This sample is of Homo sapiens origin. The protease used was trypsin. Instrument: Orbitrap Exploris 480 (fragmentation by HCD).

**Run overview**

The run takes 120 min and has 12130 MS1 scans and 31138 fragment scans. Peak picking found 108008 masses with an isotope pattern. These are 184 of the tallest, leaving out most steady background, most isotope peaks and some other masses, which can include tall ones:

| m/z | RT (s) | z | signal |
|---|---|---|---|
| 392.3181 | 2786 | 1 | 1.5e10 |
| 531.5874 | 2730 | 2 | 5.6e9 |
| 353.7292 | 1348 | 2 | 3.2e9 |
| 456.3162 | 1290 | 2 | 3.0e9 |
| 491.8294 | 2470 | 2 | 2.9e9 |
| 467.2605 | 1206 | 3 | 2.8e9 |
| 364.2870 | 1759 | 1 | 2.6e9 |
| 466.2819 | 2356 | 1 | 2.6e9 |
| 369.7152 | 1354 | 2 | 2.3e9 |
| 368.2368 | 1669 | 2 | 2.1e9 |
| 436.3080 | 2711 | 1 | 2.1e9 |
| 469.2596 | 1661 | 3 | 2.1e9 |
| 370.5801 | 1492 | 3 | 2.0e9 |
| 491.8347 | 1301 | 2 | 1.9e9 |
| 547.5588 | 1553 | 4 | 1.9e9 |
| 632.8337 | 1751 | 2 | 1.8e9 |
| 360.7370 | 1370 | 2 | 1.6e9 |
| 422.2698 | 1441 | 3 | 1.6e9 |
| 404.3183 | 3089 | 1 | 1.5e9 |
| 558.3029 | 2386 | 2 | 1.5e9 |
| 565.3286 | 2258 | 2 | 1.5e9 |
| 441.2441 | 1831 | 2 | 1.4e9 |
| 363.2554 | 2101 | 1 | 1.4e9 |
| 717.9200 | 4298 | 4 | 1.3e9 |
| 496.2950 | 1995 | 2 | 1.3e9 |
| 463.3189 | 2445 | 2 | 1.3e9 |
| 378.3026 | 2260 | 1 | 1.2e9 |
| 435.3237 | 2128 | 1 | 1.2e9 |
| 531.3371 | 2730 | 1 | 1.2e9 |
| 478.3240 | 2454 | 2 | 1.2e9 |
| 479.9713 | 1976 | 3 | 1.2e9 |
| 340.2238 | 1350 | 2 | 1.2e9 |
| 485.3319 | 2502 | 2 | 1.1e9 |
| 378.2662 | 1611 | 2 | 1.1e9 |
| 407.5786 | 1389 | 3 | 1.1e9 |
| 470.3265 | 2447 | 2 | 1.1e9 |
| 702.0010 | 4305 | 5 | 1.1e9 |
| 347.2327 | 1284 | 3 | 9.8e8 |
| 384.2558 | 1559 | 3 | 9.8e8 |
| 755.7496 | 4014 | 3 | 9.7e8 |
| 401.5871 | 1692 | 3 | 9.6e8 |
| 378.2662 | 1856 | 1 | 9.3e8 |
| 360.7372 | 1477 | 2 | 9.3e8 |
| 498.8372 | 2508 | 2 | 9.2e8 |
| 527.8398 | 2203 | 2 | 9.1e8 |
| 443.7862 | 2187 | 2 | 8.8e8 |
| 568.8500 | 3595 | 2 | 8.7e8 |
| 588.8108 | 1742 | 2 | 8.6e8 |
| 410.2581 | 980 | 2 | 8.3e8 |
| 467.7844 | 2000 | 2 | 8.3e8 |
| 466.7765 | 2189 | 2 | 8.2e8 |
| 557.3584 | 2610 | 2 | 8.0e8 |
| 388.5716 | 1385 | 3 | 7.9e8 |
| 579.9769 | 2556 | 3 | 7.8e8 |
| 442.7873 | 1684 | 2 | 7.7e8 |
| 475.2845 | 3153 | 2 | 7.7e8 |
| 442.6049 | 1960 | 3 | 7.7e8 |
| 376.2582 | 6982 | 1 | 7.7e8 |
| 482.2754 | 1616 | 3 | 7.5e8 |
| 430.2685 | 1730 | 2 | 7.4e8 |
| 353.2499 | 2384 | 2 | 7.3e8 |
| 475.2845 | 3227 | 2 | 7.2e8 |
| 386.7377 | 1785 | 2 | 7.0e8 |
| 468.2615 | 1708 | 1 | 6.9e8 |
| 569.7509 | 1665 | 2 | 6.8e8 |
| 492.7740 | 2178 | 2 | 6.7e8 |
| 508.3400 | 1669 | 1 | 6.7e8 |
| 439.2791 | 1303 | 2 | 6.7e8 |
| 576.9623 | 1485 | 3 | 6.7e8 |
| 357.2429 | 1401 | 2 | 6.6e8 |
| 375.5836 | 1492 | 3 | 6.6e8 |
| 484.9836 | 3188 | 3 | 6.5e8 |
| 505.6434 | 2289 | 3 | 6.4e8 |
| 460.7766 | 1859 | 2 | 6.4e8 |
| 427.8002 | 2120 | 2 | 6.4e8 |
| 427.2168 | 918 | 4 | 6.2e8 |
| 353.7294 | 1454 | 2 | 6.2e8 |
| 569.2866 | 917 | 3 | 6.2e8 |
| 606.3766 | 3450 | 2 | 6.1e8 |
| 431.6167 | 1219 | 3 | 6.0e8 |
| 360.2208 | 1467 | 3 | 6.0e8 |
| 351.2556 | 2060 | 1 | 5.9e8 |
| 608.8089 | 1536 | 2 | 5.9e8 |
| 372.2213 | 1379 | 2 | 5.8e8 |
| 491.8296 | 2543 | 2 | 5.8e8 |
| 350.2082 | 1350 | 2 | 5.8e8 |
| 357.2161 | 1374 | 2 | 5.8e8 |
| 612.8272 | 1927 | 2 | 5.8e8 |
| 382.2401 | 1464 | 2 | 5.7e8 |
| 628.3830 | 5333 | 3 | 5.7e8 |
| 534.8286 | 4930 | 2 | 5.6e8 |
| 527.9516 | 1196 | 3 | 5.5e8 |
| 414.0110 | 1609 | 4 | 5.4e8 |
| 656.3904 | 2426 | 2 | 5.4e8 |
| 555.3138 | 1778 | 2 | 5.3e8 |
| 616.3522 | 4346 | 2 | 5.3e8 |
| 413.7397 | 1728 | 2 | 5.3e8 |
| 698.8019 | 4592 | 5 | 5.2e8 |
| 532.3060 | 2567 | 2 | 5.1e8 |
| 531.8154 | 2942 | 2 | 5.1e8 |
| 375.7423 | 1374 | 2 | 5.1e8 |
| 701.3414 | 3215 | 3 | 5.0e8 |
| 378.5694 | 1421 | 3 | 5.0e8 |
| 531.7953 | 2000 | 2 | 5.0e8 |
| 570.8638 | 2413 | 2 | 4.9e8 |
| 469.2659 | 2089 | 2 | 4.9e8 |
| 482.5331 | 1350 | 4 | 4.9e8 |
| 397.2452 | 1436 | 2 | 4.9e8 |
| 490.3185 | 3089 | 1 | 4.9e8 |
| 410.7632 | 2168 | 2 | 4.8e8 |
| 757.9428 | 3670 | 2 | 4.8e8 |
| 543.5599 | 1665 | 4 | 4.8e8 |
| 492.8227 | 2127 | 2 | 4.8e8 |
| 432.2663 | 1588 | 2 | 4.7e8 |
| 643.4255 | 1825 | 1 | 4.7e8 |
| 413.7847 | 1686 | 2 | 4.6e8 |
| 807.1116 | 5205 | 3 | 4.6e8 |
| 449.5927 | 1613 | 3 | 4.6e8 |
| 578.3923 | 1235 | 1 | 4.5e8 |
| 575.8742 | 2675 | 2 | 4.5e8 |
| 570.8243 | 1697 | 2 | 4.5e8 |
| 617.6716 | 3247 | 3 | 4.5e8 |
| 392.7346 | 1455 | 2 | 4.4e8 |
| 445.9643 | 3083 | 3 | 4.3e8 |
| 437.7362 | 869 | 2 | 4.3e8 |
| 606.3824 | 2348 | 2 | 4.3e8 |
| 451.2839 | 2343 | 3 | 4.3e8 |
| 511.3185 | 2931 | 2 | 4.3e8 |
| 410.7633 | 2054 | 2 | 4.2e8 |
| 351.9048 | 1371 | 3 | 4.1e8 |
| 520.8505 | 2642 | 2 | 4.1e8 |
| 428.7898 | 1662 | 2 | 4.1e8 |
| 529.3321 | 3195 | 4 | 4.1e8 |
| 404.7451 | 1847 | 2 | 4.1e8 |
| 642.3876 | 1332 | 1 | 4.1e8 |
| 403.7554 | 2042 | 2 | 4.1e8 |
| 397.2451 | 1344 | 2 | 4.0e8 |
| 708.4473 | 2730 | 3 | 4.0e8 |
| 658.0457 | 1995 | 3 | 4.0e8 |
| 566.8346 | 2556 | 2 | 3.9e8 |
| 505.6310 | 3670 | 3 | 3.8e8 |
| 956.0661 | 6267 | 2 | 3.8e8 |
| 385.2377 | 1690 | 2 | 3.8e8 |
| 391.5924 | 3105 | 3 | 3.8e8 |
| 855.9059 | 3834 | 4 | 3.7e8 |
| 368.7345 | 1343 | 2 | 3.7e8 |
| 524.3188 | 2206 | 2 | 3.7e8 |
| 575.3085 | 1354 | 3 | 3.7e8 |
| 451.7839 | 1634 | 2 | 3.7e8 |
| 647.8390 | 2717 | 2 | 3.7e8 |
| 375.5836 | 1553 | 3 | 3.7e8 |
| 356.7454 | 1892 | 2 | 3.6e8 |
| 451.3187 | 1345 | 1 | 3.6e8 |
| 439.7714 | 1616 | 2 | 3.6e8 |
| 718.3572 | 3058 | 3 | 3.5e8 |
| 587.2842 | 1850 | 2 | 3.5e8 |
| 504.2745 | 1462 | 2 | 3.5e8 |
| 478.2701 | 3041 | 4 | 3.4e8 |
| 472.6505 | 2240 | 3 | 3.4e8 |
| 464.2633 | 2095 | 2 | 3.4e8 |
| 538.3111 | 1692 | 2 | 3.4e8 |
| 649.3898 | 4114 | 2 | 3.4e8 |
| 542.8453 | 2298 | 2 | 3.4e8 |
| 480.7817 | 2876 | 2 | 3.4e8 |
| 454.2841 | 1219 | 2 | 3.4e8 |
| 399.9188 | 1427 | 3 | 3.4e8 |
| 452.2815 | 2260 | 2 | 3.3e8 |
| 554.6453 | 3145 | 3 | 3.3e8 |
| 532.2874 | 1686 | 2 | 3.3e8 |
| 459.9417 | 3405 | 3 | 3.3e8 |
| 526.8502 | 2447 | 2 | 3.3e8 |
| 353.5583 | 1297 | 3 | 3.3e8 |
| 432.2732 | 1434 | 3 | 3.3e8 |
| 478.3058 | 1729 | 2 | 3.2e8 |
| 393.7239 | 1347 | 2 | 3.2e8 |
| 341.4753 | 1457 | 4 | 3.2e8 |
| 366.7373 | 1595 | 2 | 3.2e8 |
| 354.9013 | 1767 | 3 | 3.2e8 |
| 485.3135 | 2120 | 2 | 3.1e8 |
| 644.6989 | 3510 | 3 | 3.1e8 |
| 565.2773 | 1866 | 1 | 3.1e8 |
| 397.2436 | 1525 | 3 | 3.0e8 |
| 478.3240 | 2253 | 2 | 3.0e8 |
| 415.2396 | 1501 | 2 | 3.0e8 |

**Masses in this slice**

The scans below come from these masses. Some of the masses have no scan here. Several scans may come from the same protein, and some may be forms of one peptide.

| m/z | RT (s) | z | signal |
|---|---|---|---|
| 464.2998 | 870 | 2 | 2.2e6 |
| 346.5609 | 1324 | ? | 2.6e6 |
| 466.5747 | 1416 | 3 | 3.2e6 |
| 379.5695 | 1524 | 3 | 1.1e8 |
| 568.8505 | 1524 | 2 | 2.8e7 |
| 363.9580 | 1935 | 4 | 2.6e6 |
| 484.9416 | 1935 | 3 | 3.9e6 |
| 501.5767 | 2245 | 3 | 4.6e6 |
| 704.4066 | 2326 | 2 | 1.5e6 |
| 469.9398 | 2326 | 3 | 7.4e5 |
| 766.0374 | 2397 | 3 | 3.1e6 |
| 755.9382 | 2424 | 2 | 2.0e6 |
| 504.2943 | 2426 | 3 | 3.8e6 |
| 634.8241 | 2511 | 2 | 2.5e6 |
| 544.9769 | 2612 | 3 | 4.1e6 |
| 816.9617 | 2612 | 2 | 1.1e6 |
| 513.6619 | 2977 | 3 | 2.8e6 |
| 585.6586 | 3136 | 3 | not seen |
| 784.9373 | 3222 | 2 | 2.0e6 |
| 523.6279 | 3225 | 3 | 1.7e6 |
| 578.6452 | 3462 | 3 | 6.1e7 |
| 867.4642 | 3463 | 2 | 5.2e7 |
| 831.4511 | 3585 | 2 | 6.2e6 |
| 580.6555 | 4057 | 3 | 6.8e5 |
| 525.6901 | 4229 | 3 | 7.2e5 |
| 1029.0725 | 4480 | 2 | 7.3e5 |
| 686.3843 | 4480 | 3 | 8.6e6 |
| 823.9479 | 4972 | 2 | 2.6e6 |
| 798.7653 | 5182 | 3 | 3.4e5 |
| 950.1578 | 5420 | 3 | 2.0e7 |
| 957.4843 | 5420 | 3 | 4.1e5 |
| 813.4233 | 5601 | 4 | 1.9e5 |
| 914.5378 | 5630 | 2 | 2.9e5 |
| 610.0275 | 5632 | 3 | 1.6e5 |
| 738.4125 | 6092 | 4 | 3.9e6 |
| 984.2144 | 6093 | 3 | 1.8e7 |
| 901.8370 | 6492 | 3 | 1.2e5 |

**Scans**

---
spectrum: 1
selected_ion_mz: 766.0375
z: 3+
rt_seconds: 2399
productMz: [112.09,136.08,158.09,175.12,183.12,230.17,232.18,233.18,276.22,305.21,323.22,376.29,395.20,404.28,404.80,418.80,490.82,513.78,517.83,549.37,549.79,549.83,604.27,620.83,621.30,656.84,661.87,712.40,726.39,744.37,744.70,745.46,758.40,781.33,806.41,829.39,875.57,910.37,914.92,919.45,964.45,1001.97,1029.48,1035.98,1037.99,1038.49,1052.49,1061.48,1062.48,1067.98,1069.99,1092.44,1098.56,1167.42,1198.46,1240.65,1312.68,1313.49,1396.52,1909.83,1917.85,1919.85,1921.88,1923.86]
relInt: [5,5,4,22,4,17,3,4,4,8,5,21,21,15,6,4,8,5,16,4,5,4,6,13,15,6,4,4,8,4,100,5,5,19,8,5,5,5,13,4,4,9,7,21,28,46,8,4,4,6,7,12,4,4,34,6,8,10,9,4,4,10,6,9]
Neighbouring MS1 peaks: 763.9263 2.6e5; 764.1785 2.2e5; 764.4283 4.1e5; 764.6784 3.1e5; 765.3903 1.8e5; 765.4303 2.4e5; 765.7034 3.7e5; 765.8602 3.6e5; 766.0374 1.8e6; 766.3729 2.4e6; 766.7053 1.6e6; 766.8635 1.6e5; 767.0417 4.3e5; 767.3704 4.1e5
Proposed sequence: [TMTpro]-VK[TMTpro]M[Oxidation]DC[Carbamidomethyl]QEC[Carbamidomethyl]PEGYR
Estimated confidence: almost certain
Source protein: Filamin-A (FLNA, P21333)
Annotation: 112.09: immonium R-17 | 136.08: immonium Y | 158.09: y1-17 | 175.12: y1 | 305.21: intact tag | 376.29: a1 | 395.20: y3 | 404.28: b1 | 418.80: b2^2 | 549.83: b4^2 | 604.27: y5-17 | 621.30: y5 | 744.70: prec-64^3 | 758.40: b7^2 | 781.33: y6 | 910.37: y7 | 1052.49: b12-18^2 | 1198.46: y9 | 1313.49: y10 | 1396.52: y11-64

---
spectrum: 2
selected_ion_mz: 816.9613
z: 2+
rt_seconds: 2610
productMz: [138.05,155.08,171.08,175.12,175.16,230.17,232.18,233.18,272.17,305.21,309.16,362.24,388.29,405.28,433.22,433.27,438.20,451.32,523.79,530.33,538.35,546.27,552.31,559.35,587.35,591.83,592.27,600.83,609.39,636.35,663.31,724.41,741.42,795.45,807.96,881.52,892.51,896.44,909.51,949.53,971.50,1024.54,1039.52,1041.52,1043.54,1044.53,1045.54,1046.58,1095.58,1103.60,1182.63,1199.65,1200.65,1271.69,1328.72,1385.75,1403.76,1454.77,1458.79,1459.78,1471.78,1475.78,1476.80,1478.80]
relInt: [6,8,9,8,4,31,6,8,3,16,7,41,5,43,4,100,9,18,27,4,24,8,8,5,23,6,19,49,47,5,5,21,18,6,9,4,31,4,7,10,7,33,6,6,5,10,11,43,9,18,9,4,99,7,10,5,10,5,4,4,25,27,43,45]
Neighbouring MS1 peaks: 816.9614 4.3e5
Proposed sequence: [TMTpro]-GAPGPGPADASK[TMTpro]
Estimated confidence: almost certain
Source protein: Filamin-A (FLNA, P21333)
Annotation: 155.08: PG internal | 305.21: intact tag | 309.16: PGPG internal | 362.24: b1 | 405.28: a2 | 433.27: b2 | 438.20: PGPAD internal | 451.32: y1 | 523.79: y8^2 | 530.33: b3 | 538.35: y2 | 552.31: y9^2 | 559.35: a4 | 587.35: b4 | 591.83: y10-18^2 | 600.83: y10^2 | 609.39: y3 | 636.35: y11^2 | 724.41: y4 | 741.42: b6 | 795.45: y5 | 807.96: prec-18^2 | 881.52: a8 | 892.51: y6 | 909.51: b8 | 949.53: y7 | 1024.54: b9 | 1046.58: y8 | 1095.58: b10 | 1103.60: y9 | 1200.65: y10 | 1271.69: y11

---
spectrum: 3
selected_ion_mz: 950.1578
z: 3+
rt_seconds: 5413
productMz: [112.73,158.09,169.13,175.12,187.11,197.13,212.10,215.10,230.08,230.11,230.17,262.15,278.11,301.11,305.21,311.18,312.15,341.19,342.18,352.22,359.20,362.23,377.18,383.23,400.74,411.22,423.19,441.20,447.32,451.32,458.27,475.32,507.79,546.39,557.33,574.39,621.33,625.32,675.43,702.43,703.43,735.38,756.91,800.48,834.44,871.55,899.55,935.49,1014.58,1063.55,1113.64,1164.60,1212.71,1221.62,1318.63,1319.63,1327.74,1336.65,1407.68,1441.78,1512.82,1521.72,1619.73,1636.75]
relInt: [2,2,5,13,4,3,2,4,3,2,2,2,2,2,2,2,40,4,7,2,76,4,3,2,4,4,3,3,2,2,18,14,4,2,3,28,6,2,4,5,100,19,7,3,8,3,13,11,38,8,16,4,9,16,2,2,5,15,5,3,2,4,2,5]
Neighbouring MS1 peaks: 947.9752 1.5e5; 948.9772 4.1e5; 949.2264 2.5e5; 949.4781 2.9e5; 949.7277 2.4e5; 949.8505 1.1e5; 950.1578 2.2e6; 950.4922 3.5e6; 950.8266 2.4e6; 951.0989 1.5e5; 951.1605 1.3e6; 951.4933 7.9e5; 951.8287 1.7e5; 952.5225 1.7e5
Proposed sequence: [TMTpro]-GLVEPVDVVDNADGTQTVNYVPSR
Estimated confidence: almost certain
Source protein: Filamin-A (FLNA, P21333)
Annotation: 158.09: y1-17 | 169.13: PV-28 internal | 175.12: y1 | 187.11: VD-28 internal | 197.13: PV internal | 212.10: TQ-18 internal | 215.10: VD internal | 230.08: DN internal | 230.11: TQ internal | 262.15: y2 | 278.11: NY internal | 301.11: DNA internal | 305.21: intact tag | 312.15: PVD internal | 341.19: y3-18 | 342.18: y3-17 | 359.20: y3 | 362.23: b1 | 377.18: VNY internal | 411.22: PVDV internal | 441.20: EPVD internal | 447.32: a2 | 458.27: y4 | 475.32: b2 | 546.39: a3 | 574.39: b3 | 621.33: y5 | 625.32: PVDVVD internal | 675.43: a4 | 703.43: b4 | 735.38: y6 | 800.48: b5 | 834.44: y7 | 871.55: a6 | 899.55: b6 | 935.49: y8 | 1014.58: b7 | 1063.55: y9 | 1113.64: b8 | 1164.60: y10 | 1212.71: b9 | 1221.62: y11 | 1318.63: y12-18 | 1319.63: y12-17 | 1327.74: b10 | 1336.65: y12 | 1407.68: y13 | 1441.78: b11 | 1512.82: b12 | 1521.72: y14 | 1619.73: y15-17 | 1636.75: y15

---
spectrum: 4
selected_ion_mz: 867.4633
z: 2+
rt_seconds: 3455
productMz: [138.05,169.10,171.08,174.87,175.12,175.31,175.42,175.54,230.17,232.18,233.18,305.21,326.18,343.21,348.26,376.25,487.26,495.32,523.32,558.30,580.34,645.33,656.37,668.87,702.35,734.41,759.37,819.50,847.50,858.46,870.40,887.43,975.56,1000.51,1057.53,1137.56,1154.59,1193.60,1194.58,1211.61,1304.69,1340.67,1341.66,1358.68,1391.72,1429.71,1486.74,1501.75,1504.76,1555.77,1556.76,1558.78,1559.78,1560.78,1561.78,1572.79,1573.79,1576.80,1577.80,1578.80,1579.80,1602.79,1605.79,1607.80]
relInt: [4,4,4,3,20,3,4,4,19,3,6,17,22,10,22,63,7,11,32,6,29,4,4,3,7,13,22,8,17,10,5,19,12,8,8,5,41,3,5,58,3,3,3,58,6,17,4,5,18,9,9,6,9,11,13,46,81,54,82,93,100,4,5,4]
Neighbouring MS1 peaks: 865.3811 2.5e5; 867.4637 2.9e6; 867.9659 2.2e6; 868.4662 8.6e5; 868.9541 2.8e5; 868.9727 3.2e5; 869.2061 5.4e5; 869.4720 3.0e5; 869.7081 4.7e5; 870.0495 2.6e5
Proposed sequence: [TMTpro]-AFGPGLQGGSAGSPAR
Estimated confidence: almost certain
Source protein: Filamin-A (FLNA, P21333)
Annotation: 169.10: PA internal | 175.12: y1 | 305.21: intact tag | 326.18: y3-17 | 343.21: y3 | 348.26: a1 | 376.25: b1 | 487.26: y5 | 495.32: a2 | 523.32: b2 | 558.30: y6 | 580.34: b3 | 645.33: y7 | 702.35: y8 | 734.41: b5 | 759.37: y9 | 819.50: a6 | 847.50: b6 | 858.46: prec-18^2 | 870.40: y10-17 | 887.43: y10 | 975.56: b7 | 1000.51: y11 | 1057.53: y12 | 1137.56: y13-17 | 1154.59: y13 | 1193.60: y14-18 | 1194.58: y14-17 | 1211.61: y14 | 1304.69: b12 | 1340.67: y15-18 | 1341.66: y15-17 | 1358.68: y15 | 1391.72: b13

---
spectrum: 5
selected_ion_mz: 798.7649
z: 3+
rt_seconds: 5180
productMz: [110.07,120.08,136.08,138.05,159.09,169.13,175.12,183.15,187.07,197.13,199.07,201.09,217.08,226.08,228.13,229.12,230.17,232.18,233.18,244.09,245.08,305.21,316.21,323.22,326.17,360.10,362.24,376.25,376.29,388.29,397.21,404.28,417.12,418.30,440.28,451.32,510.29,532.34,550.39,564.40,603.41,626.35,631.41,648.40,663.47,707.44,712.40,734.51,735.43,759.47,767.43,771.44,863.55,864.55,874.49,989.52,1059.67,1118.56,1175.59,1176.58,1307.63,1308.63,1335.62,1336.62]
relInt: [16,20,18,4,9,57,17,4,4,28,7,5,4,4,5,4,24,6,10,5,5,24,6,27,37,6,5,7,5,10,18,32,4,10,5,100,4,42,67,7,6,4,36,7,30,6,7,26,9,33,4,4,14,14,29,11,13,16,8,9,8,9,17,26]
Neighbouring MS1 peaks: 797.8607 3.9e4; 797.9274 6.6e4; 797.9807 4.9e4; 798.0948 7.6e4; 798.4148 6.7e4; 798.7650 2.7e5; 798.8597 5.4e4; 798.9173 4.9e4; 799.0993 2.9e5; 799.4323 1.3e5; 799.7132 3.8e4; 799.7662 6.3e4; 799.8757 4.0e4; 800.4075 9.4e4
Proposed sequence: [TMTpro]-VQVQDN[Deamidated]EGC[Carbamidomethyl]PVEALVK[TMTpro]
Estimated confidence: almost certain
Source protein: Filamin-A (FLNA, P21333)
Annotation: 169.13: PV-28 internal | 187.07: EG internal | 197.13: PV internal | 201.09: EA internal | 217.08: N[Deamidated]E-28 internal | 228.13: QV internal | 229.12: VE internal | 244.09: QD internal | 245.08: N[Deamidated]E internal | 305.21: intact tag | 326.17: PVE internal | 360.10: DN[Deamidated]E internal | 376.29: a1 | 397.21: PVEA internal | 404.28: b1 | 417.12: DN[Deamidated]EG internal | 451.32: y1 | 510.29: PVEAL internal | 532.34: b2 | 550.39: y2 | 603.41: a3 | 631.41: b3 | 663.47: y3 | 734.51: y4 | 759.47: b4 | 863.55: y5 | 864.55: y5 13C | 874.49: b5 | 989.52: b6 | 1059.67: y7 | 1118.56: b7 | 1175.59: b8 | 1176.58: b8 13C | 1307.63: a9 | 1308.63: a9 13C | 1335.62: b9 | 1336.62: b9 13C

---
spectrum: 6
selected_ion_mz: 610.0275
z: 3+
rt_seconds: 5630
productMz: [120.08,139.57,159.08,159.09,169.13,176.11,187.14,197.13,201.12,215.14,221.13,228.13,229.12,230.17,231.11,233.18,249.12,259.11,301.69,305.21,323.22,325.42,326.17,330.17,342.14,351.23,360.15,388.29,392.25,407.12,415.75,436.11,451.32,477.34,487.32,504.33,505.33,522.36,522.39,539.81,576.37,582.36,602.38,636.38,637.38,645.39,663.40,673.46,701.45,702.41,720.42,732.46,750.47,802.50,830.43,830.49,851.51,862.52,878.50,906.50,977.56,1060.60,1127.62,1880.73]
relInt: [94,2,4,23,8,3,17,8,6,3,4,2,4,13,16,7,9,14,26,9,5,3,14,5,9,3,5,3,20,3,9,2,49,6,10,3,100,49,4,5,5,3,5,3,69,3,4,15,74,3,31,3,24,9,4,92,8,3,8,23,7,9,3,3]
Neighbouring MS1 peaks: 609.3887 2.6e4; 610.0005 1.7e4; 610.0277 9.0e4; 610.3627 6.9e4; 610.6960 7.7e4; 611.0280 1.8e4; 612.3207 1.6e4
Proposed sequence: [TMTpro]-SLPVEFTIDAK[TMTpro]
Estimated confidence: almost certain
Source protein: Filamin-A (FLNA, P21333)
Annotation: 120.08: immonium F | 169.13: PV-28 internal | 187.14: TI-28 internal | 197.13: PV internal | 201.12: VE-28 internal | 215.14: TI internal | 221.13: FT-28 internal | 229.12: VE internal | 231.11: FT-18 internal | 249.12: FT internal | 305.21: intact tag | 326.17: PVE internal | 330.17: TID internal | 392.25: b1 | 451.32: y1 | 477.34: a2 | 487.32: b2-18 | 505.33: b2 | 522.36: y2 | 602.38: b3 | 637.38: y3 | 673.46: a4 | 701.45: b4 | 732.46: y4-18 | 750.47: y4 | 802.50: a5 | 830.49: b5 | 851.51: y5 | 977.56: b6 | 1060.60: b7-18 | 1127.62: y7

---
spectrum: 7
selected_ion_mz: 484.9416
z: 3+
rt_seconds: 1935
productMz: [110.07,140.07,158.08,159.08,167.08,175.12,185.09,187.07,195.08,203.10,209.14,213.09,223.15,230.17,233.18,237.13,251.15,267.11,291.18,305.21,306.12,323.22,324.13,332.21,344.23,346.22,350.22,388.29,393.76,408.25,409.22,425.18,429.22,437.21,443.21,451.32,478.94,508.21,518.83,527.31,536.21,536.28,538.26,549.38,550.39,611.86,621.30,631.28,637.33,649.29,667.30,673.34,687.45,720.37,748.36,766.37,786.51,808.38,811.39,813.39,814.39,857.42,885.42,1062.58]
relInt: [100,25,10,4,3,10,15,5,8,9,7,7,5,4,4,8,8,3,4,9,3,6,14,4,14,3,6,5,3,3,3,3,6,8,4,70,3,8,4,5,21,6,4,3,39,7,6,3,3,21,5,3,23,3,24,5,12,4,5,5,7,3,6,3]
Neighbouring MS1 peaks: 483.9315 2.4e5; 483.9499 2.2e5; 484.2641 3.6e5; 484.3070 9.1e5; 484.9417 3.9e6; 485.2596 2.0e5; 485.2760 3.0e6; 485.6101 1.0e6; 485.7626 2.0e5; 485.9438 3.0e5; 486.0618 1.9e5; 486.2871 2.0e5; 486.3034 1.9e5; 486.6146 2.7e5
Proposed sequence: ETGEHLVHVK[TMTpro]
Estimated confidence: almost certain
Source protein: Filamin-A (FLNA, P21333)
Annotation: 110.07: immonium H | 159.08: TG internal | 187.07: GE internal | 203.10: a2 | 209.14: VH-28 internal | 213.09: b2-18 | 223.15: HL-28 internal | 237.13: VH internal | 251.15: HL internal | 267.11: EH internal | 305.21: intact tag | 306.12: GEH-18 internal | 324.13: GEH internal | 344.23: y3^2 | 350.22: HLV internal | 393.76: y4^2 | 408.25: y8^3 | 425.18: TGEH internal | 437.21: GEHL internal | 443.21: b8-18^2 | 451.32: y1 | 478.94: prec-18^3 | 518.83: y6^2 | 536.21: b5-18 | 550.39: y2 | 611.86: y8^2 | 649.29: b6-18 | 667.30: b6 | 687.45: y3 | 748.36: b7-18 | 766.37: b7 | 786.51: y4 | 885.42: b8-18

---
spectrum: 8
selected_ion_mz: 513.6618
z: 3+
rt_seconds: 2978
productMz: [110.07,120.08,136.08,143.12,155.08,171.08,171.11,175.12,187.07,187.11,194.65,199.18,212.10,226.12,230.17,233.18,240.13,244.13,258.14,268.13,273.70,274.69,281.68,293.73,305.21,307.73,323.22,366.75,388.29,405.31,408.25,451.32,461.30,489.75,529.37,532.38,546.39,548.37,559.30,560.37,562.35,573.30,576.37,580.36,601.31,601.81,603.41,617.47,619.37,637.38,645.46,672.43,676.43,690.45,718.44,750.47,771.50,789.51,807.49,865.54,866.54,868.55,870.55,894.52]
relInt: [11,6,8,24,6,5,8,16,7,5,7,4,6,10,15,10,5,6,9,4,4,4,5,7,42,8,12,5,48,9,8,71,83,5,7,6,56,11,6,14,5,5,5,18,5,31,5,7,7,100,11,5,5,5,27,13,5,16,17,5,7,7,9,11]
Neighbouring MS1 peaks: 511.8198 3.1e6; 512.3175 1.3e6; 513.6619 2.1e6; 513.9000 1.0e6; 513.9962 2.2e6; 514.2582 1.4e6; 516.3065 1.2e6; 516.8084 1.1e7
Proposed sequence: IK[TMTpro]VSGLGEK[TMTpro]
Estimated confidence: almost certain
Source protein: Filamin-A (FLNA, P21333)
Annotation: 226.12: VSG-18 internal | 240.13: SGL-18 internal | 244.13: VSG internal | 258.14: SGL internal | 273.70: b2^2 | 281.68: y2-18^2 | 305.21: intact tag | 366.75: b4^2 | 451.32: y1 | 529.37: b2-17 | 546.39: b2 | 562.35: y2-18 | 580.36: y2 | 617.47: a3 | 619.37: y3-18 | 637.38: y3 | 645.46: b3 | 676.43: K[TMTpro]VSG internal | 750.47: y4 | 771.50: b5-18 | 789.51: b5 | 807.49: y5 | 894.52: y6

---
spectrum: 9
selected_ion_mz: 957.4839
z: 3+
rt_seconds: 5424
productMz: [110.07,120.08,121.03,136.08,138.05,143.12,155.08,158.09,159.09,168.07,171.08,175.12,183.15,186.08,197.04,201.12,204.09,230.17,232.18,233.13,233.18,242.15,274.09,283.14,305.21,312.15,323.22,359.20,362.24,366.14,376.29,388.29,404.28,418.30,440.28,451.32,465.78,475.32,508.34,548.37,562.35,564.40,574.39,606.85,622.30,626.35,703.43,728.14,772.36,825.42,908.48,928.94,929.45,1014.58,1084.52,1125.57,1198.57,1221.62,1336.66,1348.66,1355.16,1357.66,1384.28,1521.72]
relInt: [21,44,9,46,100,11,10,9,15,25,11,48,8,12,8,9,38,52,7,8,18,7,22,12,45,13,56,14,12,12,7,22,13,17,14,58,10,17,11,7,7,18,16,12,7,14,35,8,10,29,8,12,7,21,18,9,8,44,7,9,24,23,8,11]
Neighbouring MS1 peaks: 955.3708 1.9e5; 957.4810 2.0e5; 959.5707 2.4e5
Proposed sequence: [TMTpro]-GLVEPVDVVDNADGTQTVNYVPSR with a sodium ion in place of a proton (+21.982 Da); the site is not settled
Estimated confidence: about even
Source protein: Filamin-A (FLNA, P21333), if the peptide is right
Annotation: 136.08: immonium Y | 158.09: y1-17 | 175.12: y1 | 305.21: intact tag | 312.15: PVD internal | 359.20: y3 | 362.24: b1 | 475.32: b2 | 574.39: b3 | 703.43: b4 | 928.94: y17^2 | 1014.58: b7 | 1084.52: y20^2 | 1198.57: y22^2 | 1221.62: y11 | 1336.66: y12 | 1521.72: y14

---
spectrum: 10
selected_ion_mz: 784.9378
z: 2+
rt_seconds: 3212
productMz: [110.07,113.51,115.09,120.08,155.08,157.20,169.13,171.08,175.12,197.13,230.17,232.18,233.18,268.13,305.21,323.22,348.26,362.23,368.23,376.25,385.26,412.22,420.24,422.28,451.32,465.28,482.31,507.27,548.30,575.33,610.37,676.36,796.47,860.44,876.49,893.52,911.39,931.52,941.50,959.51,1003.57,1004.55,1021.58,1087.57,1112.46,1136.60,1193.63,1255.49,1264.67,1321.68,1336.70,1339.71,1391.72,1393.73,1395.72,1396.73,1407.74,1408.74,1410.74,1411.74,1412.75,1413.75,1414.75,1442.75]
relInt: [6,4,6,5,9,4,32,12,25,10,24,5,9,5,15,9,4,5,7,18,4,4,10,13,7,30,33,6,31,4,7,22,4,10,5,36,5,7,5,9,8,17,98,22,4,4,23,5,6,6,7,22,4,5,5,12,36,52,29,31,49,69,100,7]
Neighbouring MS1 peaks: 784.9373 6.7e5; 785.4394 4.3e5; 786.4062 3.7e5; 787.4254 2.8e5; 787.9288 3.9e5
Proposed sequence: [TMTpro]-AGDQPSVQPPLR
Estimated confidence: almost certain
Source protein: Filamin-A (FLNA, P21333)
Annotation: 175.12: y1 | 305.21: intact tag | 348.26: a1 | 368.23: y3-17 | 376.25: b1 | 385.26: y3 | 412.22: QPSV internal | 465.28: y4-17 | 482.31: y4 | 548.30: b3 | 610.37: y5 | 676.36: b4 | 796.47: y7 | 860.44: b6 | 876.49: y8-17 | 893.52: y8 | 931.52: a7 | 941.50: b7-18 | 959.51: b7 | 1003.57: y9-18 | 1004.55: y9-17 | 1021.58: y9 | 1087.57: b8 | 1136.60: y10 | 1193.63: y11

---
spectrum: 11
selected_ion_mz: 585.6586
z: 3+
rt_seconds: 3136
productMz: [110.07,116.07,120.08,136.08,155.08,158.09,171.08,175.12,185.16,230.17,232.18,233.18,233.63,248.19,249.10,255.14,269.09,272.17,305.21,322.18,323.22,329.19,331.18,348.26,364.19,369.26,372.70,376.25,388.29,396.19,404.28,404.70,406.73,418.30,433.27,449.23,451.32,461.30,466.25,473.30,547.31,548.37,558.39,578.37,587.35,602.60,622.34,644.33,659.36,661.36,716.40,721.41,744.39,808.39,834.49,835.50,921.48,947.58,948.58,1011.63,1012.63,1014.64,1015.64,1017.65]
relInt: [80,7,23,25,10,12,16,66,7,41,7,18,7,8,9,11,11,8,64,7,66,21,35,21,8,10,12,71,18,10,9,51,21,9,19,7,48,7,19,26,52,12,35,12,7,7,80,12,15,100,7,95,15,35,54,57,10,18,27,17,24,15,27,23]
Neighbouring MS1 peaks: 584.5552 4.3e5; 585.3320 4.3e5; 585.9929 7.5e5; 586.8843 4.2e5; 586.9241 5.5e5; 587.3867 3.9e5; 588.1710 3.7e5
Proposed sequence: [TMTpro]-AGNNM[Oxidation]LLVGVHGPR
Estimated confidence: almost certain
Source protein: Filamin-A (FLNA, P21333)
Annotation: 110.07: immonium H | 155.08: GP internal | 158.09: y1-17 | 175.12: y1 | 233.63: y4^2 | 255.14: y2-17 | 272.17: y2 | 305.21: intact tag | 329.19: y3 | 348.26: a1 | 376.25: b1 | 433.27: b2 | 449.23: y4-17 | 466.25: y4 | 547.31: b3 | 622.34: y6 | 644.33: b4-17 | 661.36: b4 | 721.41: y7 | 744.39: b5-64 | 808.39: b5 | 834.49: y8 | 835.50: y8 13C | 921.48: b6 | 947.58: y9

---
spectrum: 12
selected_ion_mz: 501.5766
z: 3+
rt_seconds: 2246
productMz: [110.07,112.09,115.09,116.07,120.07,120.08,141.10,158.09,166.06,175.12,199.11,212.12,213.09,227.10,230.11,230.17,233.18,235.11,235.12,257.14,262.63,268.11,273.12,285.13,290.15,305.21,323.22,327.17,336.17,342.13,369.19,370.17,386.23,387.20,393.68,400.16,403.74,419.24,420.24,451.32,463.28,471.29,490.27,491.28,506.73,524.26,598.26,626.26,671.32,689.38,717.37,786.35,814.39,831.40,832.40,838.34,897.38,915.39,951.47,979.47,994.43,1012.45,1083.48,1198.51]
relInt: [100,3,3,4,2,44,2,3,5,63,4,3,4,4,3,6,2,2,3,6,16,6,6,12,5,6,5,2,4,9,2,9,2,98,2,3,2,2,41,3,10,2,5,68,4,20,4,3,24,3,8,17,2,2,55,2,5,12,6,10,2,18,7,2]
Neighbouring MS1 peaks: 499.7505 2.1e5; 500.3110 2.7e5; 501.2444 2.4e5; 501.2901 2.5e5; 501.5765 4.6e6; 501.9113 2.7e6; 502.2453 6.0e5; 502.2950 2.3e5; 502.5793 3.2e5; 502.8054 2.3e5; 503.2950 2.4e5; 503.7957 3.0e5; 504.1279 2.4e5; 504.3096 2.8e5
Proposed sequence: [TMTpro]-DAPQ[Deamidated]DFHPDR
Estimated confidence: almost certain
Source protein: Filamin-A (FLNA, P21333)
Annotation: 110.07: immonium H | 112.09: immonium R-17 | 120.08: immonium F | 158.09: y1-17 | 175.12: y1 | 199.11: PQ[Deamidated]-28 internal | 213.09: PD internal | 227.10: PQ[Deamidated] internal | 235.12: HP internal | 257.14: FH-28 internal | 262.63: y4^2 | 273.12: y2-17 | 285.13: FH internal | 290.15: y2 | 305.21: intact tag | 336.17: y5^2 | 342.13: PQ[Deamidated]D internal | 369.19: y3-18 | 370.17: y3-17 | 387.20: y3 | 393.68: y6^2 | 400.16: DFH internal | 420.24: b1 | 463.28: a2 | 491.28: b2 | 506.73: y8^2 | 524.26: y4 | 626.26: PQ[Deamidated]DFH internal | 671.32: y5 | 689.38: a4 | 717.37: b4 | 786.35: y6 | 814.39: b5-18 | 832.40: b5 | 897.38: y7-18 | 915.39: y7 | 951.47: a6 | 979.47: b6 | 994.43: y8-18 | 1012.45: y8 | 1083.48: y9

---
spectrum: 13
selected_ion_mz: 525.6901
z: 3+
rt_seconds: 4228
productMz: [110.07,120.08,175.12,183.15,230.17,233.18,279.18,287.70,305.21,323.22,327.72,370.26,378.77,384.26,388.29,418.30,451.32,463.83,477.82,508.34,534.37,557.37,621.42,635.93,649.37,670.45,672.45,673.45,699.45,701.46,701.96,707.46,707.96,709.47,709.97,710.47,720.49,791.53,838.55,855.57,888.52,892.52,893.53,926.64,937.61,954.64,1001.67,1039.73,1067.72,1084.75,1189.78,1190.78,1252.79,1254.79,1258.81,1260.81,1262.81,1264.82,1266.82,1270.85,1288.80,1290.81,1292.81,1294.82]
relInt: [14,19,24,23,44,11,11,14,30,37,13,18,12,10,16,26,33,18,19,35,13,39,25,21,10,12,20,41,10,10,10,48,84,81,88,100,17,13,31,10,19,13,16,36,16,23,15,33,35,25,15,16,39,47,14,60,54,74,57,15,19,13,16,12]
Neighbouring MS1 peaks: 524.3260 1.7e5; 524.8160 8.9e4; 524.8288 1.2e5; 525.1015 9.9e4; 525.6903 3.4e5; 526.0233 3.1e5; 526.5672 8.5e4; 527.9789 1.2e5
Proposed sequence: [TMTpro]-LRPIAVIK[TMTpro]G
Estimated confidence: almost certain
Source protein: RNA-splicing ligase RtcB homolog (RTCB, Q9Y3I0)
Annotation: 287.70: b2^2 | 305.21: intact tag | 327.72: b3-17^2 | 384.26: b4-17^2 | 418.30: b1 | 477.82: b6^2 | 508.34: y2 | 534.37: b7^2 | 557.37: b2-17 | 621.42: y3 | 720.49: y4 | 791.53: y5 | 838.55: b5-17 | 855.57: b5 | 926.64: a6 | 937.61: b6-17 | 954.64: b6 | 1001.67: y7 | 1039.73: a7 | 1067.72: b7

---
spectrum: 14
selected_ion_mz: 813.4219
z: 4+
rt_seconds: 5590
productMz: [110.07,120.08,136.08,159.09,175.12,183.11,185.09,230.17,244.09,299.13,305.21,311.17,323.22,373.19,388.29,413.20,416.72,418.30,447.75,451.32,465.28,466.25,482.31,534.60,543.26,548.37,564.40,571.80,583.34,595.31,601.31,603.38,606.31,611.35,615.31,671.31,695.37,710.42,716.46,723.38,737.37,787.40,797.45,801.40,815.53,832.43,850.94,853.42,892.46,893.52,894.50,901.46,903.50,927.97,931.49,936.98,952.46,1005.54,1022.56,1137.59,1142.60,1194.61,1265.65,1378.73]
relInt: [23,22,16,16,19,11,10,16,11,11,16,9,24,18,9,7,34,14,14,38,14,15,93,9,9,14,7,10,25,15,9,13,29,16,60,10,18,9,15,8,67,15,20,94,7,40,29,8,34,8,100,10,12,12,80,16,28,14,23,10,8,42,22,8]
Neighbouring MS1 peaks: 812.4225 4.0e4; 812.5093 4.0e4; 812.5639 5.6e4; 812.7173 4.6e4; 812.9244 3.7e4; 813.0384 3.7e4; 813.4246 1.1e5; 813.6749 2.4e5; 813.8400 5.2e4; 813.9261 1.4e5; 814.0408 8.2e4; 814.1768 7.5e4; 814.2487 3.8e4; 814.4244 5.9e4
Proposed sequence: [TMTpro]-FGGEHVPNSPFQVTALAGDQPSVQ[Deamidated]PPLR
Estimated confidence: almost certain
Source protein: Filamin-A (FLNA, P21333)
Annotation: 110.07: immonium H | 120.08: immonium F | 175.12: y1 | 185.09: SP internal | 244.09: DQ internal | 299.13: PNS internal | 305.21: intact tag | 311.17: VPN internal | 373.19: PFQ internal | 413.20: PSVQ[Deamidated] internal | 416.72: b5^2 | 447.75: y8^2 | 465.28: y4-17 | 466.25: b6^2 | 482.31: y4 | 543.26: PNSPF internal | 571.80: b8^2 | 606.31: b9-18^2 | 611.35: y5 | 615.31: b9^2 | 671.31: PNSPFQ internal | 695.37: b4 | 710.42: y6 | 737.37: b11^2 | 797.45: y7 | 801.40: b12^2 | 832.43: b5 | 850.94: b13^2 | 892.46: b14-18^2 | 894.50: y8 | 901.46: b14^2 | 903.50: a6 | 927.97: b15-18^2 | 931.49: b6 | 936.98: b15^2 | 1005.54: y9-17 | 1022.56: y9 | 1137.59: y10 | 1142.60: b8 | 1194.61: y11 | 1265.65: y12 | 1378.73: y13

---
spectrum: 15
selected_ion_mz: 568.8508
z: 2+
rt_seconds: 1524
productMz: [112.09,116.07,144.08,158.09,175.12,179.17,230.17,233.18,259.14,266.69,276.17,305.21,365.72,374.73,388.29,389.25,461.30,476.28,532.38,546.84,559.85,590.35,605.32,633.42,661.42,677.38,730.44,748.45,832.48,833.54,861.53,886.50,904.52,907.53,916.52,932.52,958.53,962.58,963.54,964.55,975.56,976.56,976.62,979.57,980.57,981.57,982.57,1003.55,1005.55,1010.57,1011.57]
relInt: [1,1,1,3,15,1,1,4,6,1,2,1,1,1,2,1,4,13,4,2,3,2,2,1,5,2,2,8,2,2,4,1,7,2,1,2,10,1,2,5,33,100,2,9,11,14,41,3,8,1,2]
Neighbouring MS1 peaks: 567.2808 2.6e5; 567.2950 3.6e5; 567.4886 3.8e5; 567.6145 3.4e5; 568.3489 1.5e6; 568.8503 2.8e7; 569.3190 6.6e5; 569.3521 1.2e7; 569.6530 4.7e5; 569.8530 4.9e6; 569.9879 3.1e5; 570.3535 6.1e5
Proposed sequence: VK[TMTpro]ESITR
Estimated confidence: almost certain
Source protein: Filamin-A (FLNA, P21333) (or a close relative)
Annotation: 112.09: immonium R-17 | 158.09: y1-17 | 175.12: y1 | 259.14: y2-17 | 276.17: y2 | 305.21: intact tag | 365.72: b4-18^2 | 374.73: b4^2 | 389.25: y3 | 476.28: y4 | 532.38: b2 | 559.85: prec-18^2 | 605.32: y5 | 633.42: a3 | 661.42: b3 | 730.44: b4-18 | 748.45: b4 | 833.54: a5 | 861.53: b5 | 962.58: b6

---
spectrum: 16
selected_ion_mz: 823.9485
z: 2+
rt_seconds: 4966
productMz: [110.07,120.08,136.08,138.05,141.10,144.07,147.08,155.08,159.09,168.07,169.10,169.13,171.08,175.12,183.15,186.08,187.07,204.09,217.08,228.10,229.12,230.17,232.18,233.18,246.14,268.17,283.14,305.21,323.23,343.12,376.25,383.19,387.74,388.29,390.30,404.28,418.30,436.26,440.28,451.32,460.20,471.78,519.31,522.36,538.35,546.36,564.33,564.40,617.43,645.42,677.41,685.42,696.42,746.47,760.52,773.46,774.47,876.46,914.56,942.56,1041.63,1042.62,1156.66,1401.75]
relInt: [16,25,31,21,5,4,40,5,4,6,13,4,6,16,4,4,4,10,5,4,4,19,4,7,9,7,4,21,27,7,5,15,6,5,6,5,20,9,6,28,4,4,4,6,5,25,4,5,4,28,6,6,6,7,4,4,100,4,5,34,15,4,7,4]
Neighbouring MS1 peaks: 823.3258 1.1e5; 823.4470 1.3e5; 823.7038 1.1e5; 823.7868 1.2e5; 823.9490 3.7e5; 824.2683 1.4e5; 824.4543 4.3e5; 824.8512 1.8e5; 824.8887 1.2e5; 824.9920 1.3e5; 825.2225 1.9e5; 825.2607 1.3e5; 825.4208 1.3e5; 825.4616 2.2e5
Proposed sequence: [TMTpro]-LQVEPAVDTSGVQ
Estimated confidence: almost certain
Source protein: Filamin-A (FLNA, P21333)
Annotation: 141.10: PA-28 internal | 147.08: y1 | 169.10: PA internal | 217.08: DT internal | 229.12: y2-17 | 246.14: y2 | 268.17: PAV internal | 305.21: intact tag | 383.19: PAVD internal | 390.30: a1 | 418.30: b1 | 546.36: b2 | 617.43: a3 | 645.42: b3 | 746.47: a4 | 774.47: b4 | 914.56: a6 | 942.56: b6 | 1041.63: b7 | 1156.66: b8 | 1401.75: b11

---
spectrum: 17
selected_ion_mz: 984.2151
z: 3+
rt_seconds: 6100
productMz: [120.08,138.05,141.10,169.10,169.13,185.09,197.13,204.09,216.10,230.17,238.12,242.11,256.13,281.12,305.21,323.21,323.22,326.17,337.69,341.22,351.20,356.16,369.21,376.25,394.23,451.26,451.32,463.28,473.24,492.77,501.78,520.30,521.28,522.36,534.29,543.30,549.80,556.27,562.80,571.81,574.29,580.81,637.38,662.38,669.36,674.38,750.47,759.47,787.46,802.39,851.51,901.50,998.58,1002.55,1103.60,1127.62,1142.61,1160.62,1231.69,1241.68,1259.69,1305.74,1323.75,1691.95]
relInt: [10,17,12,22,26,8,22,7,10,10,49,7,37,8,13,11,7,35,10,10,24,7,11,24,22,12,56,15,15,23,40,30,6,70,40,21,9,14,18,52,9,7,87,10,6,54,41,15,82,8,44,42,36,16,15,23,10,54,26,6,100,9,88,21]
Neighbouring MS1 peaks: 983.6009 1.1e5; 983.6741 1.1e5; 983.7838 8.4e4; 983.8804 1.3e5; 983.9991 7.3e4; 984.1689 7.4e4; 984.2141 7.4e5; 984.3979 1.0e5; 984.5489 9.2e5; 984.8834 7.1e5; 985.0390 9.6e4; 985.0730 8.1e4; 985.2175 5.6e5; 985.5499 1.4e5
Relative to scan 6, the neutral mass is about 1122.56 Da heavier. Recurring here: scan 6's y1, y2, y3, y4, y5 and y7.
Proposed sequence: [TMTpro]-ASGPGLNTTGVPASLPVEFTIDAK[TMTpro]
Estimated confidence: almost certain
Source protein: Filamin-A (FLNA, P21333)
Annotation: 120.08: immonium F | 141.10: PA-28 internal | 169.10: PA internal | 169.13: VP-28 internal | 197.13: VP internal | 216.10: NT internal | 238.12: PAS-18 internal | 242.11: SGP internal | 256.13: PAS internal | 305.21: intact tag | 326.17: PVE internal | 369.21: PASL internal | 376.25: b1 | 451.32: y1 | 463.28: b2 | 473.24: PVEF internal | 520.30: b3 | 522.36: y2 | 574.29: PVEFT internal | 637.38: y3 | 662.38: y9^2 | 674.38: b5 | 750.47: y4 | 759.47: a6 | 787.46: b6 | 851.51: y5 | 901.50: b7 | 998.58: y6 | 1002.55: b8 | 1103.60: b9 | 1127.62: y7 | 1142.61: b10-18 | 1160.62: b10 | 1231.69: a11 | 1241.68: b11-18 | 1259.69: b11 | 1305.74: y9-18 | 1323.75: y9 | 1691.95: y13

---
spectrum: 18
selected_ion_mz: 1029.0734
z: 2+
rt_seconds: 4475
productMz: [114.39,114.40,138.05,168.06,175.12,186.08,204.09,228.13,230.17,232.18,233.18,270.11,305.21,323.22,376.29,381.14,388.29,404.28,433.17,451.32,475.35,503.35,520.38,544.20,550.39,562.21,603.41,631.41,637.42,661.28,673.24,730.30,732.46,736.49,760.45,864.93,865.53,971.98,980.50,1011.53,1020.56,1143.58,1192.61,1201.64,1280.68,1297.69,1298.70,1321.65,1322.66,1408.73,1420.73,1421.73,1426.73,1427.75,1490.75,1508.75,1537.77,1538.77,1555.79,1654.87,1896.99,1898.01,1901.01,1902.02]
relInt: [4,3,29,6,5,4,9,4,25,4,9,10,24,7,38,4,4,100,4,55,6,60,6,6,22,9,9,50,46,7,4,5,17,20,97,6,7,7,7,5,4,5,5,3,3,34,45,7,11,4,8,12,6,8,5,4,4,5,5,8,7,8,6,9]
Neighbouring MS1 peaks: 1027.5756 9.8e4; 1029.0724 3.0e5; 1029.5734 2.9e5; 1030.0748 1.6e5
Proposed sequence: [TMTpro]-VVQEPGDYEVSVK[TMTpro]
Estimated confidence: almost certain
Source protein: Filamin-A (FLNA, P21333)
Annotation: 228.13: VQ internal | 270.11: PGD internal | 305.21: intact tag | 376.29: a1 | 404.28: b1 | 433.17: PGDY internal | 451.32: y1 | 475.35: a2 | 503.35: b2 | 550.39: y2 | 562.21: PGDYE internal | 603.41: a3 | 631.41: b3 | 637.42: y3 | 661.28: PGDYEV internal | 732.46: a4 | 736.49: y4 | 760.45: b4 | 865.53: y5 | 1011.53: b7-18 | 1020.56: prec-17^2 | 1192.61: b8 | 1297.69: y9 | 1298.70: y9 13C | 1321.65: b9 | 1408.73: y10-18 | 1420.73: b10 | 1421.73: b10 13C | 1426.73: y10 | 1427.75: y10 13C | 1537.77: y11-17 | 1538.77: y11-17 13C

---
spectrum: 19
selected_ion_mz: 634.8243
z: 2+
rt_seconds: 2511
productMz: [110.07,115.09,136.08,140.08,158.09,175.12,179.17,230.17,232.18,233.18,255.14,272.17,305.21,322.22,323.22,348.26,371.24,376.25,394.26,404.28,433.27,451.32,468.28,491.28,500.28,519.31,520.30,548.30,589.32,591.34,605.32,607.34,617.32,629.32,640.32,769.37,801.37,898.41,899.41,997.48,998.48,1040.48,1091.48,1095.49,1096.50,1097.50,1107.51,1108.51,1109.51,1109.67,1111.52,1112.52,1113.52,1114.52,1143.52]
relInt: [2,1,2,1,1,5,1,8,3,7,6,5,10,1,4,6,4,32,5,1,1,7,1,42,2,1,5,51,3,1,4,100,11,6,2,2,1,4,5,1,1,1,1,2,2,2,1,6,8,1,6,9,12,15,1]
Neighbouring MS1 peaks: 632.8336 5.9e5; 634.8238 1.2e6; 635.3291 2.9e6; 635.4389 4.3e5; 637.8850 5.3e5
Proposed sequence: [TMTpro]-YGDEEVPR
Estimated confidence: highly likely
Source protein: Filamin-A (FLNA, P21333)
Annotation: 136.08: immonium Y | 158.09: y1-17 | 175.12: y1 | 255.14: y2-17 | 272.17: y2 | 305.21: intact tag | 371.24: y3 | 468.28: b1 | 500.28: y4 | 629.32: y5 | 640.32: b3 | 769.37: b4 | 801.37: y7 | 898.41: b5 | 997.48: b6

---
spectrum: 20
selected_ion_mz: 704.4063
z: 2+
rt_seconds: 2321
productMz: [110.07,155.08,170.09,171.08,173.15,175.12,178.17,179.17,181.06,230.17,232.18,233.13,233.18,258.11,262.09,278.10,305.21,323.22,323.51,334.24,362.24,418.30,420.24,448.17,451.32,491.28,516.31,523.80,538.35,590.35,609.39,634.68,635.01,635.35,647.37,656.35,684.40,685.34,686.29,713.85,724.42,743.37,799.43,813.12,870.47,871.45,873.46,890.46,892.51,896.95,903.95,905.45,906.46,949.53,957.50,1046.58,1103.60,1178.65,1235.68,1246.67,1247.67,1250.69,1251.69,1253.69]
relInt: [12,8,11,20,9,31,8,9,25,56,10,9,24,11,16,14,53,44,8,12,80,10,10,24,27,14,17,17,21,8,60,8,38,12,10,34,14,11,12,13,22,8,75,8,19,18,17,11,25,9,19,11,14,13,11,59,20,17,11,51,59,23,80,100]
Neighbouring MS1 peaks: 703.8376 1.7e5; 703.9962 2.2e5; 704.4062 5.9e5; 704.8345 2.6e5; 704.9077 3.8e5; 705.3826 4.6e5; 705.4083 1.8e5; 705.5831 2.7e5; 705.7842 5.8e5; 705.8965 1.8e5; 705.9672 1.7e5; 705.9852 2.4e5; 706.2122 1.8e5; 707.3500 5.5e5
Against scan 2, the neutral mass is about 225.11 Da lighter. The peaks in common include scan 2's y1, y2, y3, y4, y6, y7, y8 and y8^2. Shifted by that mass: scan 2's b6 to 516.31 (b3 here), b8 to 684.40 (b5 here), b9 to 799.43 (b6 here), b10 to 870.47 (b7 here).
Proposed sequence: [TMTpro]-GPGPADASK[TMTpro]
Estimated confidence: almost certain
Source protein: Filamin-A (FLNA, P21333)
Annotation: 258.11: ADA internal | 305.21: intact tag | 334.24: a1 | 362.24: b1 | 451.32: y1 | 516.31: b3 | 523.80: y8^2 | 538.35: y2 | 609.39: y3 | 684.40: b5 | 724.42: y4 | 799.43: b6 | 870.47: b7 | 892.51: y6 | 949.53: y7 | 957.50: b8 | 1046.58: y8

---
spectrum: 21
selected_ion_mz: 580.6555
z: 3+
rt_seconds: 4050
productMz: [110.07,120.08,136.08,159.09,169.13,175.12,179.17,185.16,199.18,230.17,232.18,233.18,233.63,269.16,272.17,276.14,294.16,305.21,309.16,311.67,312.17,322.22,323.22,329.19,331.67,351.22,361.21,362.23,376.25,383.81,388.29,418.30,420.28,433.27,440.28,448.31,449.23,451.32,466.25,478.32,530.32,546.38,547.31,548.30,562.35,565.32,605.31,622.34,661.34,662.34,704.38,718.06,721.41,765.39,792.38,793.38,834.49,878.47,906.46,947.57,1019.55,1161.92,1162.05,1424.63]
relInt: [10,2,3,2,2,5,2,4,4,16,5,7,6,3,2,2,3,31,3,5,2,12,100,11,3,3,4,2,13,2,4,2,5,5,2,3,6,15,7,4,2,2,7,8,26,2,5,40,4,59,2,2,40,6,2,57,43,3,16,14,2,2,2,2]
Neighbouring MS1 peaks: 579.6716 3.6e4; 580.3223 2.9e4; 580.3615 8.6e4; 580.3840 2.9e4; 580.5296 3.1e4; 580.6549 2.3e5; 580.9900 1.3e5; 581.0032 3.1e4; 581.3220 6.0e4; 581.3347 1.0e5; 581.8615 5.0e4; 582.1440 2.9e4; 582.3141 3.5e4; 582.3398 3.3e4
Against scan 11, the neutral mass is about 15.01 Da lighter. The peaks in common include scan 11's y2, y3, y4, y4^2, y6, y7, y8 and y9. Shifted by that mass: that scan's b5 to 793.38, b6 to 906.46.
Proposed sequence: [TMTpro]-AGNN[Deamidated]MLLVGVHGPR
Estimated confidence: more likely than not
Close rivals: [TMTpro]-AGN[Deamidated]NMLLVGVHGPR (less likely)
Too few site-determining ions to place the modification firmly.
Source protein: Filamin-A (FLNA, P21333)
Annotation for the leading candidate: 110.07: immonium H | 175.12: y1 | 233.63: y4^2 | 272.17: y2 | 294.16: GVH internal | 305.21: intact tag | 311.67: y6^2 | 312.17: y3-17 | 329.19: y3 | 361.21: y7^2 | 376.25: b1 | 433.27: b2 | 449.23: y4-17 | 466.25: y4 | 547.31: b3 | 548.30: y5-17 | 565.32: y5 | 605.31: y6-17 | 622.34: y6 | 662.34: b4 | 704.38: y7-17 | 721.41: y7 | 765.39: a5 | 793.38: b5 | 834.49: y8 | 878.47: a6 | 906.46: b6 | 947.57: y9 | 1019.55: b7

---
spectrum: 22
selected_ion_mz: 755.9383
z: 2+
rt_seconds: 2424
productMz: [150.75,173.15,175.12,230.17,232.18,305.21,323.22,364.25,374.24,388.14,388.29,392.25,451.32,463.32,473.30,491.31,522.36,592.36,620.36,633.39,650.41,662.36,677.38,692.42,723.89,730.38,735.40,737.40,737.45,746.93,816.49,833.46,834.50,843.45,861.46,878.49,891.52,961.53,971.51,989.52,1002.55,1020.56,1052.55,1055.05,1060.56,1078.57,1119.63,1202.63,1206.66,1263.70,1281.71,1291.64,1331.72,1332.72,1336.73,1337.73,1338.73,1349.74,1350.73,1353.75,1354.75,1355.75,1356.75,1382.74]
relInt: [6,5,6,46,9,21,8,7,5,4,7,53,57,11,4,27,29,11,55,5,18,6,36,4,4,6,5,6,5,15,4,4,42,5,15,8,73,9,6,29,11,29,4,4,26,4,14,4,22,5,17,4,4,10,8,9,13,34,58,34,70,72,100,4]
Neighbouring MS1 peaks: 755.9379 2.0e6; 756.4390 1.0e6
Proposed sequence: [TMTpro]-SVEGPSQAK[TMTpro]
Estimated confidence: almost certain
Source protein: Filamin-A (FLNA, P21333)
Annotation: 305.21: intact tag | 364.25: a1 | 392.25: b1 | 451.32: y1 | 463.32: a2 | 473.30: b2-18 | 491.31: b2 | 522.36: y2 | 592.36: a3 | 620.36: b3 | 633.39: y3-17 | 650.41: y3 | 677.38: b4 | 737.45: y4 | 746.93: prec-18^2 | 816.49: y5-18 | 833.46: a6 | 834.50: y5 | 843.45: b6-18 | 861.46: b6 | 891.52: y6 | 961.53: a7 | 971.51: b7-18 | 989.52: b7 | 1002.55: y7-18 | 1020.56: y7 | 1060.56: b8 | 1119.63: y8

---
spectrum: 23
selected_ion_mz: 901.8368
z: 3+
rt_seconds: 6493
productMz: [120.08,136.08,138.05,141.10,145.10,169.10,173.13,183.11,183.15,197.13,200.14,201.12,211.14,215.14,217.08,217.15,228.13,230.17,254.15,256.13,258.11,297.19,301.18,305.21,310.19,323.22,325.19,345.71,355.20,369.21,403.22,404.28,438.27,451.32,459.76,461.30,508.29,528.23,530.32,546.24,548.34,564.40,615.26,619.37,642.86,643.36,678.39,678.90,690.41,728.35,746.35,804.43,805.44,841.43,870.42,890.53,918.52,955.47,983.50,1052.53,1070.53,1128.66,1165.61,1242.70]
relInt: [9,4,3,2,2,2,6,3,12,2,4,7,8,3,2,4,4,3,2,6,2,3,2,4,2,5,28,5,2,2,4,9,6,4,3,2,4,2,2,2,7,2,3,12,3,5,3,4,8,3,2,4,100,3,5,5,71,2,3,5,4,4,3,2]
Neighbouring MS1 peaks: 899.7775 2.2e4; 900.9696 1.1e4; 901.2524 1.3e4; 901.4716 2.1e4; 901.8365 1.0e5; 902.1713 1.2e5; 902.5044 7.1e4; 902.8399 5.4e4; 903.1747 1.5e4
Proposed sequence: [TMTpro]-VGSAADIPINISETDLSLLTATVV
Estimated confidence: highly likely
Source protein: Filamin-A (FLNA, P21333)
Annotation: 173.13: IS-28 internal | 183.11: IS-18 internal | 183.15: IP-28 internal | 197.13: LT-18 internal | 200.14: IN-28 internal | 201.12: IS internal | 211.14: IP internal | 215.14: LT internal | 217.08: SE internal | 217.15: y2 | 228.13: IN internal | 258.11: AAD internal | 305.21: intact tag | 325.19: PIN internal | 404.28: b1 | 438.27: IPIN internal | 461.30: b2 | 530.32: b3-18 | 548.34: b3 | 619.37: b4 | 690.41: b5 | 805.44: b6 | 890.53: a7 | 918.52: b7 | 1128.66: b9 | 1242.70: b10

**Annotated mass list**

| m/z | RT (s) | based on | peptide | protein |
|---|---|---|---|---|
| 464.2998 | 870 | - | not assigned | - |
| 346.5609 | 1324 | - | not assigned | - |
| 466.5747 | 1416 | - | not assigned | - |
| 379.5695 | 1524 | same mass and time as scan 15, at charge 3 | VK[TMTpro]ESITR | FLNA (or a close relative) |
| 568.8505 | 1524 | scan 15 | VK[TMTpro]ESITR | FLNA (or a close relative) |
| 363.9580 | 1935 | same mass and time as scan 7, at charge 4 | ETGEHLVHVK[TMTpro] | FLNA |
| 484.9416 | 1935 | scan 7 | ETGEHLVHVK[TMTpro] | FLNA |
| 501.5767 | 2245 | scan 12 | [TMTpro]-DAPQ[Deamidated]DFHPDR | FLNA |
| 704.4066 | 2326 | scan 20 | [TMTpro]-GPGPADASK[TMTpro] | FLNA |
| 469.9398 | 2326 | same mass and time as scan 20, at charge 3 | [TMTpro]-GPGPADASK[TMTpro] | FLNA |
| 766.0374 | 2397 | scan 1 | [TMTpro]-VK[TMTpro]M[Oxidation]DC[Carbamidomethyl]QEC[Carbamidomethyl]PEGYR | FLNA |
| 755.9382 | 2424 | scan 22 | [TMTpro]-SVEGPSQAK[TMTpro] | FLNA |
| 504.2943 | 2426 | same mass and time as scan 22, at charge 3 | [TMTpro]-SVEGPSQAK[TMTpro] | FLNA |
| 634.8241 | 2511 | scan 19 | [TMTpro]-YGDEEVPR | FLNA |
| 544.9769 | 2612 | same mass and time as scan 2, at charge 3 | [TMTpro]-GAPGPGPADASK[TMTpro] | FLNA |
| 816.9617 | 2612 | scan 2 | [TMTpro]-GAPGPGPADASK[TMTpro] | FLNA |
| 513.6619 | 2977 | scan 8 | IK[TMTpro]VSGLGEK[TMTpro] | FLNA |
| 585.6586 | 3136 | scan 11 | [TMTpro]-AGNNM[Oxidation]LLVGVHGPR | FLNA |
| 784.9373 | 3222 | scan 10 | [TMTpro]-AGDQPSVQPPLR | FLNA |
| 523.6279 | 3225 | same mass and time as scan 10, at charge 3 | [TMTpro]-AGDQPSVQPPLR | FLNA |
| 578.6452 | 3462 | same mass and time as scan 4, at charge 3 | [TMTpro]-AFGPGLQGGSAGSPAR | FLNA |
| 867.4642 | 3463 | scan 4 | [TMTpro]-AFGPGLQGGSAGSPAR | FLNA |
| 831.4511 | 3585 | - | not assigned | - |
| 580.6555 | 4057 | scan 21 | [TMTpro]-AGNN[Deamidated]MLLVGVHGPR (site uncertain) | FLNA |
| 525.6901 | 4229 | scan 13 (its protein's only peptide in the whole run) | [TMTpro]-LRPIAVIK[TMTpro]G | RTCB (rests on one peptide) |
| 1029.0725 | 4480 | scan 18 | [TMTpro]-VVQEPGDYEVSVK[TMTpro] | FLNA |
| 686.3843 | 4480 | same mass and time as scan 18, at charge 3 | [TMTpro]-VVQEPGDYEVSVK[TMTpro] | FLNA |
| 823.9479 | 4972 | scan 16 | [TMTpro]-LQVEPAVDTSGVQ | FLNA |
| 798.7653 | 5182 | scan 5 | [TMTpro]-VQVQDN[Deamidated]EGC[Carbamidomethyl]PVEALVK[TMTpro] | FLNA |
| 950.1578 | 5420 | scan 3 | [TMTpro]-GLVEPVDVVDNADGTQTVNYVPSR | FLNA |
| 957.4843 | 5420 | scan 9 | [TMTpro]-GLVEPVDVVDNADGTQTVNYVPSR + a sodium ion in place of a proton (+21.982 Da) (site open) (only a guess) | FLNA, if the peptide is right |
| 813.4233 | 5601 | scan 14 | [TMTpro]-FGGEHVPNSPFQVTALAGDQPSVQ[Deamidated]PPLR | FLNA |
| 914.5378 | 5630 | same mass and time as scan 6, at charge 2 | [TMTpro]-SLPVEFTIDAK[TMTpro] | FLNA |
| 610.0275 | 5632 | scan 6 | [TMTpro]-SLPVEFTIDAK[TMTpro] | FLNA |
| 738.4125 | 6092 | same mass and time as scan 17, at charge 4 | [TMTpro]-ASGPGLNTTGVPASLPVEFTIDAK[TMTpro] | FLNA |
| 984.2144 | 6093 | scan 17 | [TMTpro]-ASGPGLNTTGVPASLPVEFTIDAK[TMTpro] | FLNA |
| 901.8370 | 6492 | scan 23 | [TMTpro]-VGSAADIPINISETDLSLLTATVV | FLNA |

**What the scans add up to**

- Scans 1, 2, 3, 4, 5, 6, 7, 8, 10, 11, 12, 14, 15, 16, 17, 18, 19, 20, 21, 22 and 23: 20 peptides of Filamin-A (FLNA, P21333). These scans cover residues 612-620, 665-674, 709-724, 974-982, 1072-1087, 1247-1259, 1492-1515, 1525-1532, 1550-1573, 1726-1753, 1965-1988, 2015-2024, 2140-2146, 2298-2310, 2472-2484, 2548-2559 and 2585-2598 of its 2647 residues. 1 of the peptides could also come from a close relative. Scan 9 may belong here too.